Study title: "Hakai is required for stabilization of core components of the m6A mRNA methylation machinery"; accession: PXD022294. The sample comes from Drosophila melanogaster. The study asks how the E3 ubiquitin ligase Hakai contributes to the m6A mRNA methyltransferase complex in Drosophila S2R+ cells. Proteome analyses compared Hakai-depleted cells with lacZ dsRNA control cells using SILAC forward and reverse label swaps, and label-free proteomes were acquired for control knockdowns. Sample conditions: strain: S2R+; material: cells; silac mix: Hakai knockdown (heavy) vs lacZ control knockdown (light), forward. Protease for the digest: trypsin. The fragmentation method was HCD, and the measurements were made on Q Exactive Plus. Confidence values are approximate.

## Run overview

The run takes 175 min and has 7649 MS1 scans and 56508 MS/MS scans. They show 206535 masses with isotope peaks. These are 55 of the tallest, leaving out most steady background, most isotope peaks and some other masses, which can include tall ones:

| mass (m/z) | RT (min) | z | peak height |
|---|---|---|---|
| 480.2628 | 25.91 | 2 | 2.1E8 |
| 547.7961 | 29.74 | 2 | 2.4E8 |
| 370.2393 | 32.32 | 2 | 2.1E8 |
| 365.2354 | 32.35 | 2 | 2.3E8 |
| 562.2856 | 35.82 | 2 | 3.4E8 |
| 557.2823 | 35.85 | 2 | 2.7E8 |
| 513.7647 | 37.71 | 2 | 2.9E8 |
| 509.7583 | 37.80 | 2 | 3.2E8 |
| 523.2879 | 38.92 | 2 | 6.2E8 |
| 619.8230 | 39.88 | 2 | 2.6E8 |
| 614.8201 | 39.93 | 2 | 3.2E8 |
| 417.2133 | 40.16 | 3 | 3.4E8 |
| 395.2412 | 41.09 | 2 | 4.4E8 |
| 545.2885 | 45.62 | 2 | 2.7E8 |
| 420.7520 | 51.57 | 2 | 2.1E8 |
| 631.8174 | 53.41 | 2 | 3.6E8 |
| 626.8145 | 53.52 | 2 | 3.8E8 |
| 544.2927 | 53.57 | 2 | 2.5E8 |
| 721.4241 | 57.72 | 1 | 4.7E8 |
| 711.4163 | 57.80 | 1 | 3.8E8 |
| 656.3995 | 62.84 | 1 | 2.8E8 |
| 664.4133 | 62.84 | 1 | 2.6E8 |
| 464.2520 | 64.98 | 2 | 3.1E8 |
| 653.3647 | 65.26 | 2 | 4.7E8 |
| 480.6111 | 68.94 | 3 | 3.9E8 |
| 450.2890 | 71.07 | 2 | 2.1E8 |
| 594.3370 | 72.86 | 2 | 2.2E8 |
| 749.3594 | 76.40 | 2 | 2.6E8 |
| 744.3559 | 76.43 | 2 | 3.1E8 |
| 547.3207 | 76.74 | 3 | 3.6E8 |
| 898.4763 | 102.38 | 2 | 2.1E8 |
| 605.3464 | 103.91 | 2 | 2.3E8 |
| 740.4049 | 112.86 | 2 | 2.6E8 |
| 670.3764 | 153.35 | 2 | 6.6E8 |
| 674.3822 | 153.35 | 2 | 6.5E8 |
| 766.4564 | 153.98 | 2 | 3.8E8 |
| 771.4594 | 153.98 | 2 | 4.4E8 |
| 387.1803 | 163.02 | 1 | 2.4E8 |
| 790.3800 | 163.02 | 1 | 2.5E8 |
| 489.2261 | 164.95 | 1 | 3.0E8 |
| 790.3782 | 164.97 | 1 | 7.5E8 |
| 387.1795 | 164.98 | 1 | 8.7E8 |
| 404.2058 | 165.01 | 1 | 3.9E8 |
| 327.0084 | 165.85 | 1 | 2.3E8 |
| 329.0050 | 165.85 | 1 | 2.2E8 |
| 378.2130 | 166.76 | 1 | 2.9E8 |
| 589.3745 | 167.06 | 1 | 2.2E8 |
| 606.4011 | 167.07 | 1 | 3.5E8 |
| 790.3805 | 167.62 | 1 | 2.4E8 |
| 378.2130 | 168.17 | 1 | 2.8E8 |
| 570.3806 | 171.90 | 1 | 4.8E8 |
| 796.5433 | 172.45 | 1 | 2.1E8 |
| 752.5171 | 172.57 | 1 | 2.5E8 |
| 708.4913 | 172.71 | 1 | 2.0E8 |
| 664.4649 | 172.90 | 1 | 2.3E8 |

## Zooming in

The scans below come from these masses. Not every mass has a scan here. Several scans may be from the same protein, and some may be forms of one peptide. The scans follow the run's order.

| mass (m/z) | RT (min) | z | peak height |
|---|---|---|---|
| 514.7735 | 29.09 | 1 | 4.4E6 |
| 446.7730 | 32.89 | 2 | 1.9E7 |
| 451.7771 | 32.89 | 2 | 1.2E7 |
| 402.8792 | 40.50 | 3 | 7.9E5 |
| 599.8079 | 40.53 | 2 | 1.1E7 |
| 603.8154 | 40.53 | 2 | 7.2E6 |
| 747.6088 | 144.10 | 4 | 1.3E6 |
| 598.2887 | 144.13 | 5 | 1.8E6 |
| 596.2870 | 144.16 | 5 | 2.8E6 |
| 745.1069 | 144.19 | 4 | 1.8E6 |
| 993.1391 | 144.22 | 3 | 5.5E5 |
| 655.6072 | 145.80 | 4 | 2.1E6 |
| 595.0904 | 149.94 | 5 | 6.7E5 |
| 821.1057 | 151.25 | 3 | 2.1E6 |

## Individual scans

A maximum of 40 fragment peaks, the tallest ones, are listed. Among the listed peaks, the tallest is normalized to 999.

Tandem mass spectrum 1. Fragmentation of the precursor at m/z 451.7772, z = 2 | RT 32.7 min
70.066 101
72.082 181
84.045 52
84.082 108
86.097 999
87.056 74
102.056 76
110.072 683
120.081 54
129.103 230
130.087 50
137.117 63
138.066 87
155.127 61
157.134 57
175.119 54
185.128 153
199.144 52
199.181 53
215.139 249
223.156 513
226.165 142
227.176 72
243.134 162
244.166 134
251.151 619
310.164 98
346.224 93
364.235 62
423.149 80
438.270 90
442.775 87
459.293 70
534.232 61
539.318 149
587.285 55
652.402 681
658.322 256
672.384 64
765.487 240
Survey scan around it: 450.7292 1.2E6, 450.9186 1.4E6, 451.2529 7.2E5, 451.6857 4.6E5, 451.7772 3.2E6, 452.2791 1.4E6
Match: HLLTPGVR[+10.0083]
Assignment confidence: 99%
From: Electrogenic aspartate/glutamate antiporter Aralar, mitochondrial (Aralar, Q9VA73)
Fragment matches: 70.066 imm(P) | 72.082 imm(V) | 86.097 imm(L/I) | 110.072 imm(H) | 185.128 y1 | 199.181 int LL-CO | 215.139 int LT | 223.156 a2 | 227.176 int LL | 251.151 b2 | 346.224 b3-H2O | 364.235 b3 | 438.270 y4 | 442.775 precursor-H2O++ | 539.318 y5 | 652.402 y6 | 765.487 y7

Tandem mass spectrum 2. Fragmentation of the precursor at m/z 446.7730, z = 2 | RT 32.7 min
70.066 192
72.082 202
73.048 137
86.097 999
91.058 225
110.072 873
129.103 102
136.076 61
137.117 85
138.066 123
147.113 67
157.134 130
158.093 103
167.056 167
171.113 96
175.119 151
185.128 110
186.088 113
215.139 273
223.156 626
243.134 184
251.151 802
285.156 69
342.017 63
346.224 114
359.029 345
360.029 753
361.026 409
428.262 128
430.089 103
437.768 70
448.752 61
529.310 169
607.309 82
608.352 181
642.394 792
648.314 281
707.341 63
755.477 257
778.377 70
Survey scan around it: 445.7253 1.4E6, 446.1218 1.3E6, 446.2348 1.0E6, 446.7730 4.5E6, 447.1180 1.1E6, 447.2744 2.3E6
Relative to scan 1, the neutral mass is about 10.01 Da lighter. The peaks in common include scan 1's b2. Shifted by that mass: scan 1's y1 to 175.119, y4 to 428.262, y5 to 529.310, y6 to 642.394, y7 to 755.477.
Match: HLLTPGVR
Assignment confidence: 99%
From: Electrogenic aspartate/glutamate antiporter Aralar, mitochondrial (Aralar, Q9VA73)
Fragment matches: 70.066 imm(P) | 72.082 imm(V) | 86.097 imm(L/I) | 110.072 imm(H) | 158.093 y1-NH3 | 175.119 y1 | 215.139 int LT | 223.156 a2 | 251.151 b2 | 346.224 b3-H2O | 428.262 y4 | 437.768 precursor-H2O++ | 529.310 y5 | 642.394 y6 | 755.477 y7

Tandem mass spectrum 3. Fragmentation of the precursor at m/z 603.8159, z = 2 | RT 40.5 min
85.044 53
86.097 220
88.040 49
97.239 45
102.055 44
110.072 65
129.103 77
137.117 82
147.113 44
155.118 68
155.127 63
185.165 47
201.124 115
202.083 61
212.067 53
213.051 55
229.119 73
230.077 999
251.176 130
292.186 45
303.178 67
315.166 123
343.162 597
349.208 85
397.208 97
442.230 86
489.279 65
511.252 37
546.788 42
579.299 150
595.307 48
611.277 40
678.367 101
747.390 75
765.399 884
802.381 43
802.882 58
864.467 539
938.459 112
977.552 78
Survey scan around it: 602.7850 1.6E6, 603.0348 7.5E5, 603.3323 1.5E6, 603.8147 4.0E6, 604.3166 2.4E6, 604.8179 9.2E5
Match: DNLVSVTEGHK[+8.0142]
Assignment confidence: 99%
From: Electrogenic aspartate/glutamate antiporter Aralar, mitochondrial (Aralar, Q9VA73)
Fragment matches: 86.097 imm(L/I) | 88.040 a1 | 102.055 imm(E) | 110.072 imm(H) | 137.117 y1-H2O | 155.127 y1 | 201.124 int VT | 202.083 a2 | 212.067 b2-H2O | 213.051 b2-NH3 | 230.077 b2 | 292.186 y2 | 315.166 a3 | 343.162 b3 | 349.208 y3 | 442.230 b4 | 489.279 y9++ | 511.252 b5-H2O | 579.299 y5 | 595.307 precursor-NH3++ | 678.367 y6 | 747.390 y7-H2O | 765.399 y7 | 864.467 y8 | 977.552 y9

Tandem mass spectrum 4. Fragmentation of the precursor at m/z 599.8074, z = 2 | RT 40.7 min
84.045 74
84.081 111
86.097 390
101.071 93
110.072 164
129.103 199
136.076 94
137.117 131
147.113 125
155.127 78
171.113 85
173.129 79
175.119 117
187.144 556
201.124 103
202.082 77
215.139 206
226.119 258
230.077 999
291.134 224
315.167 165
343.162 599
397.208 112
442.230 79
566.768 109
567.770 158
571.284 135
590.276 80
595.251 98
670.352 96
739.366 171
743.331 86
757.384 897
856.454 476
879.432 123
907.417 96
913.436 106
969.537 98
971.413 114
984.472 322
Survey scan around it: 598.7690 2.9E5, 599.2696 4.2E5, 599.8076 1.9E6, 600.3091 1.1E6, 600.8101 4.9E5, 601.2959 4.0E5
Against scan 3, the neutral mass is about 8.02 Da lighter. Recurring here: that scan's b2, b3 and b4. Shifted by that mass: scan 3's y1 to 147.113, y5 to 571.284, y6 to 670.352, y7 to 757.384, y8 to 856.454.
Match: DNLVSVTEGHK
Assignment confidence: 99%
From: Electrogenic aspartate/glutamate antiporter Aralar, mitochondrial (Aralar, Q9VA73)
Fragment matches: 84.045 imm(E-H2O) | 84.081 imm(K-NH3) | 86.097 imm(L/I) | 110.072 imm(H) | 129.103 y1-H2O | 147.113 y1 | 173.129 int VT-CO | 201.124 int VT | 202.082 a2 | 230.077 b2 | 315.167 a3 | 343.162 b3 | 442.230 b4 | 571.284 y5 | 670.352 y6 | 757.384 y7 | 856.454 y8 | 969.537 y9

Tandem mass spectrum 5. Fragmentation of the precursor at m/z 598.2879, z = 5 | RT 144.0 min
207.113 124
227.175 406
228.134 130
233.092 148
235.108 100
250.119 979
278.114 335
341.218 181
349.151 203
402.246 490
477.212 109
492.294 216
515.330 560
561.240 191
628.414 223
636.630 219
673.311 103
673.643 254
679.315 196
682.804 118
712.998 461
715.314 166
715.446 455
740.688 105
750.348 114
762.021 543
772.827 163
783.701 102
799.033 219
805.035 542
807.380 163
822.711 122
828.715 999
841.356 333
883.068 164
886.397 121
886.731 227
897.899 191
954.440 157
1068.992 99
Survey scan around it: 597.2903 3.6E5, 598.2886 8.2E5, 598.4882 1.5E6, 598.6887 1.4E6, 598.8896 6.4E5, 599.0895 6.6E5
Match: LINYAEFTQLLHDFHEEHAM[+15.9949]EAFR[+10.0083]
Assignment confidence: 99%
From: Electrogenic aspartate/glutamate antiporter Aralar, mitochondrial (Aralar, Q9VA73)
Fragment matches: 207.113 int YA-CO | 227.175 b2 | 228.134 int IN | 235.108 int YA | 250.119 int NY-CO | 278.114 int NY | 341.218 b3 | 349.151 int NYA | 477.212 y11+++ | 492.294 int QLLH | 561.240 y13+++ | 636.630 y15+++ | 679.315 y5 | 712.998 y17+++ | 715.314 y11++ | 750.348 y6 | 762.021 y18+++ | 772.827 y12++ | 805.035 y19+++ | 828.715 y20+++ | 841.356 y13++ | 883.068 y21+++ | 897.899 y14++ | 954.440 y15++ | 1068.992 y17++

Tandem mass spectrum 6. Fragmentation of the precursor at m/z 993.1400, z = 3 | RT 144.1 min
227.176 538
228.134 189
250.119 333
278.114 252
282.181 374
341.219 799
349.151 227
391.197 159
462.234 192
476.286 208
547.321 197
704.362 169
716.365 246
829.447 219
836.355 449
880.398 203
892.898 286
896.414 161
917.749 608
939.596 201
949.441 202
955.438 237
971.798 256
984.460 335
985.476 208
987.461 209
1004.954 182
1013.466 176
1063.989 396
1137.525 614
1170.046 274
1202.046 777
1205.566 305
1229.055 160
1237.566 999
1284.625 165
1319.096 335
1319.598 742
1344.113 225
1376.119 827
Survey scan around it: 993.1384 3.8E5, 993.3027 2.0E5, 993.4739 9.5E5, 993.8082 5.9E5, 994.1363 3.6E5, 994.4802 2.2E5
Compared with scan 5, the neutral mass is about 10.00 Da lighter. The peaks in common include scan 5's b2 and b3. Shifted by that mass, divided by the ion's charge: scan 5's y13++ to 836.355, y14++ to 892.898, y15++ to 949.441, y17++ to 1063.989.
Match: LINYAEFTQLLHDFHEEHAM[+15.9949]EAFR
Assignment confidence: 90%
From: Electrogenic aspartate/glutamate antiporter Aralar, mitochondrial (Aralar, Q9VA73)
Fragment matches: 227.176 b2 | 228.134 int IN | 250.119 int NY-CO | 278.114 int NY | 341.219 b3 | 349.151 int NYA | 391.197 int INY | 462.234 int INYA | 704.362 b6 | 836.355 y13++ | 892.898 y14++ | 917.749 y22+++ | 949.441 y15++ | 955.438 y23+++ | 971.798 precursor-CH4SO+++ | 987.461 precursor-NH3+++ | 1004.954 y16-NH3++ | 1013.466 y16++ | 1063.989 y17++ | 1137.525 y18++ | 1170.046 y19-CH4SO++ | 1202.046 y19++ | 1205.566 y20-CH4SO++ | 1229.055 y20-NH3++ | 1237.566 y20++ | 1319.096 y21++ | 1319.598 b22-H2O++ | 1344.113 y22-CH4SO++ | 1376.119 y22++

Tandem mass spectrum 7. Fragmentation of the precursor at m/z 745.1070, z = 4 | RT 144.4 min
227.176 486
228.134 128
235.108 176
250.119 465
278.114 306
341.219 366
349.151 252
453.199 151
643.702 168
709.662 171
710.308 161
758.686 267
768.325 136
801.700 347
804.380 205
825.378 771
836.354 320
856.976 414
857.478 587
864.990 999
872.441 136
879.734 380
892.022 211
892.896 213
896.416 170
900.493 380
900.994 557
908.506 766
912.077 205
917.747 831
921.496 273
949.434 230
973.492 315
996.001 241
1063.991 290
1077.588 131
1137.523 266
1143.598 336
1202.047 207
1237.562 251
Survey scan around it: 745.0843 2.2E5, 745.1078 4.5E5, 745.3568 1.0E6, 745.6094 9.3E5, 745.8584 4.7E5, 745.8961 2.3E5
The same neutral mass as scan 6, at another charge and at about the same time. The peaks in common include that scan's y13++, y14++, y15++, y17++, y18++, y19++, y20++ and y22+++.
Match: LINYAEFTQLLHDFHEEHAM[+15.9949]EAFR
Assignment confidence: 90%
From: Electrogenic aspartate/glutamate antiporter Aralar, mitochondrial (Aralar, Q9VA73)
Fragment matches: 227.176 b2 | 228.134 int IN | 235.108 int YA | 250.119 int NY-CO | 278.114 int NY | 341.219 b3 | 349.151 int NYA | 709.662 y17+++ | 710.308 y11++ | 758.686 y18+++ | 801.700 y19+++ | 825.378 y20+++ | 836.354 y13++ | 879.734 y21+++ | 892.896 y14++ | 917.747 y22+++ | 949.434 y15++ | 1063.991 y17++ | 1137.523 y18++ | 1202.047 y19++ | 1237.562 y20++

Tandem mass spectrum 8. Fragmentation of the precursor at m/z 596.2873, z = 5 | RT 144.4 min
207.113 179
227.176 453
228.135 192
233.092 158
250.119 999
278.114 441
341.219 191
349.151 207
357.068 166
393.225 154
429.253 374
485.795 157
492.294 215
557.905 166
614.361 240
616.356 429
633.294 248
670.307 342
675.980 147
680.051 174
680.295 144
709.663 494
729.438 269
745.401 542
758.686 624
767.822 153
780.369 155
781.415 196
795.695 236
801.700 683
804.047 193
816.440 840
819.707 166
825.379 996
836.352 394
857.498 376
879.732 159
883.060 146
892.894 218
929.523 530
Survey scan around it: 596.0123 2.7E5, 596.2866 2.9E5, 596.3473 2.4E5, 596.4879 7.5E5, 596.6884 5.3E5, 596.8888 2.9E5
The same neutral mass as scan 7, in a different charge state and at about the same time. Shared peaks include scan 7's b3, y13++, y14++, y17+++, y18+++, y19+++, y20+++ and y21+++.
Match: LINYAEFTQLLHDFHEEHAM[+15.9949]EAFR
Assignment confidence: 99%
From: Electrogenic aspartate/glutamate antiporter Aralar, mitochondrial (Aralar, Q9VA73)
Fragment matches: 227.176 b2 | 341.219 b3 | 349.151 int NYA | 393.225 y3 | 492.294 int QLLH | 557.905 y13+++ | 633.294 y15+++ | 675.980 y16+++ | 709.663 y17+++ | 758.686 y18+++ | 767.822 y12++ | 801.700 y19+++ | 825.379 y20+++ | 836.352 y13++ | 879.732 y21+++ | 892.894 y14++

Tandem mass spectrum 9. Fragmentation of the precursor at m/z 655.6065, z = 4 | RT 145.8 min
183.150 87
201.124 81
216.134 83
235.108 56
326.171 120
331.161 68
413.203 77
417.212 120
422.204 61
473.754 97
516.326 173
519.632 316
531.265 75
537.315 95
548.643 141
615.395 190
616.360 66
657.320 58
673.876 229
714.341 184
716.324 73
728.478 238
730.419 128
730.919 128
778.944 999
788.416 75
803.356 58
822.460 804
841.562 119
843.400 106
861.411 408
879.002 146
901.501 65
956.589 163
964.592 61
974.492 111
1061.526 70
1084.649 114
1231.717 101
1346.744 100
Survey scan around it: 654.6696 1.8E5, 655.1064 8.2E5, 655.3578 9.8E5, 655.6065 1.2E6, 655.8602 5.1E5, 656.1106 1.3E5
Match: SKDPAGTGFISPLDFQDIIVNVKR selected as M+2
Assignment confidence: 99%
From: Electrogenic aspartate/glutamate antiporter Aralar, mitochondrial (Aralar, Q9VA73)
Fragment matches: 201.124 int IS | 216.134 b2 | 326.171 int PLD | 331.161 b3 | 413.203 int SPLD | 422.204 b9-H2O++ | 516.326 y4 | 519.632 y13+++ | 531.265 b11++ | 548.643 y14+++ | 615.395 y5 | 616.360 y10++ | 657.320 b7 | 673.876 y11++ | 714.341 b8 | 716.324 int PLDFQD | 728.478 y6 | 730.419 y12++ | 730.919 y12++ M+1 | 778.944 y13++ | 822.460 y14++ | 841.562 y7 | 843.400 b9-H2O | 861.411 b9 | 879.002 y15++ | 956.589 y8 | 974.492 b10 | 1061.526 b11 | 1084.649 y9 | 1231.717 y10 | 1346.744 y11

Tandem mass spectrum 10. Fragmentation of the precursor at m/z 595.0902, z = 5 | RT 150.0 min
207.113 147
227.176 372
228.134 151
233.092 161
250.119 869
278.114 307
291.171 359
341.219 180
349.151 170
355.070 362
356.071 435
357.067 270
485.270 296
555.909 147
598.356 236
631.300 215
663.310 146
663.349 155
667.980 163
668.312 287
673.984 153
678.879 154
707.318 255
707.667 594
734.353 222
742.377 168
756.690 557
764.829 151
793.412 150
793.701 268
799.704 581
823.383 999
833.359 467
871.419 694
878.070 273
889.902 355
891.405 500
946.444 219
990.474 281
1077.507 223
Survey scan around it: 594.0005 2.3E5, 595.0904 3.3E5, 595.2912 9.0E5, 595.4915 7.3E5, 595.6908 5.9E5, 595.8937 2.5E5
Against scan 5, this peptide measures about 15.99 Da lighter. The peaks in common include that scan's b2 and b3. Moved by the same mass, divided by the ion's charge: scan 5's y5 to 663.310, y6 to 734.353, y11++ to 707.318, y12++ to 764.829, y13++ to 833.359.
Match: LINYAEFTQLLHDFHEEHAMEAFR[+10.0083]
Assignment confidence: 99%
From: Electrogenic aspartate/glutamate antiporter Aralar, mitochondrial (Aralar, Q9VA73)
Fragment matches: 227.176 b2 | 228.134 int IN | 250.119 int NY-CO | 278.114 int NY | 341.219 b3 | 349.151 int NYA | 555.909 y13+++ | 631.300 y15+++ | 663.310 y5 | 673.984 y16+++ | 707.318 y11++ | 707.667 y17+++ | 734.353 y6 | 756.690 y18+++ | 764.829 y12++ | 799.704 y19+++ | 823.383 y20+++ | 833.359 y13++ | 871.419 y7 | 889.902 y14++ | 946.444 y15++

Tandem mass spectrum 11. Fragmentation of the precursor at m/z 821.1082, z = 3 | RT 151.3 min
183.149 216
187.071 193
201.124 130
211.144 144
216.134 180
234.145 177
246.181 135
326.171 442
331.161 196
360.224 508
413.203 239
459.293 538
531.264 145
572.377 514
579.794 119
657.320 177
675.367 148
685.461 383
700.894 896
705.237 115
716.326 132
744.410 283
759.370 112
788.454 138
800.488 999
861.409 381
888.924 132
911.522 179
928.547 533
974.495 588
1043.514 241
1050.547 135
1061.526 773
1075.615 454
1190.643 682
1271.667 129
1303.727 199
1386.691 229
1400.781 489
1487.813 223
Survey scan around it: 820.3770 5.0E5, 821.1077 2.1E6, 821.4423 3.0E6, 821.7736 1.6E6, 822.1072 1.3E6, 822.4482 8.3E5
Match: SKDPAGTGFISPLDFQDIIVNVK
Assignment confidence: 99%
From: Electrogenic aspartate/glutamate antiporter Aralar, mitochondrial (Aralar, Q9VA73)
Fragment matches: 183.149 int PL-CO | 201.124 int IS | 211.144 int PL | 216.134 b2 | 246.181 y2 | 326.171 int PLD | 331.161 b3 | 360.224 y3 | 413.203 int SPLD | 459.293 y4 | 531.264 b11++ | 572.377 y5 | 579.794 b12++ | 657.320 b7 | 685.461 y6 | 700.894 y12++ | 716.326 int PLDFQD | 744.410 y13++ | 800.488 y7 | 861.409 b9 | 888.924 b17++ | 911.522 y8-NH3 | 928.547 y8 | 974.495 b10 | 1043.514 b11-H2O | 1061.526 b11 | 1075.615 y9 | 1190.643 y10 | 1271.667 b13 | 1303.727 y11 | 1386.691 b14 | 1400.781 y12 | 1487.813 y13

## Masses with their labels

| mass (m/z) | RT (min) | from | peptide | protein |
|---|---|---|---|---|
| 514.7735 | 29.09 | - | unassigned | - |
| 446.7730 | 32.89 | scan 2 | HLLTPGVR | Aralar |
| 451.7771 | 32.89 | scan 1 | HLLTPGVR[+10.0083] | Aralar |
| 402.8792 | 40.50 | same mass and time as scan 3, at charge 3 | DNLVSVTEGHK[+8.0142] | Aralar |
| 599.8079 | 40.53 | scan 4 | DNLVSVTEGHK | Aralar |
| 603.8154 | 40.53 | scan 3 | DNLVSVTEGHK[+8.0142] | Aralar |
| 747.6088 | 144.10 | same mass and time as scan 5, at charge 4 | LINYAEFTQLLHDFHEEHAM[+15.9949]EAFR[+10.0083] | Aralar |
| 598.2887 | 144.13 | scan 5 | LINYAEFTQLLHDFHEEHAM[+15.9949]EAFR[+10.0083] | Aralar |
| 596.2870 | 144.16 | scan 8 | LINYAEFTQLLHDFHEEHAM[+15.9949]EAFR | Aralar |
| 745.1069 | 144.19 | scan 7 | LINYAEFTQLLHDFHEEHAM[+15.9949]EAFR | Aralar |
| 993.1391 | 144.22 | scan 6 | LINYAEFTQLLHDFHEEHAM[+15.9949]EAFR | Aralar |
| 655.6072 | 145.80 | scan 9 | SKDPAGTGFISPLDFQDIIVNVKR selected as M+2 | Aralar |
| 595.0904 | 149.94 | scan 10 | LINYAEFTQLLHDFHEEHAMEAFR[+10.0083] | Aralar |
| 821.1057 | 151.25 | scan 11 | SKDPAGTGFISPLDFQDIIVNVK | Aralar |

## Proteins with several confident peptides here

- Scans 1, 2, 3, 4, 5, 6, 7, 8, 9, 10 and 11: 5 peptides of Electrogenic aspartate/glutamate antiporter Aralar, mitochondrial (Aralar, Q9VA73). These scans cover residues 163-229 of its 695 residues.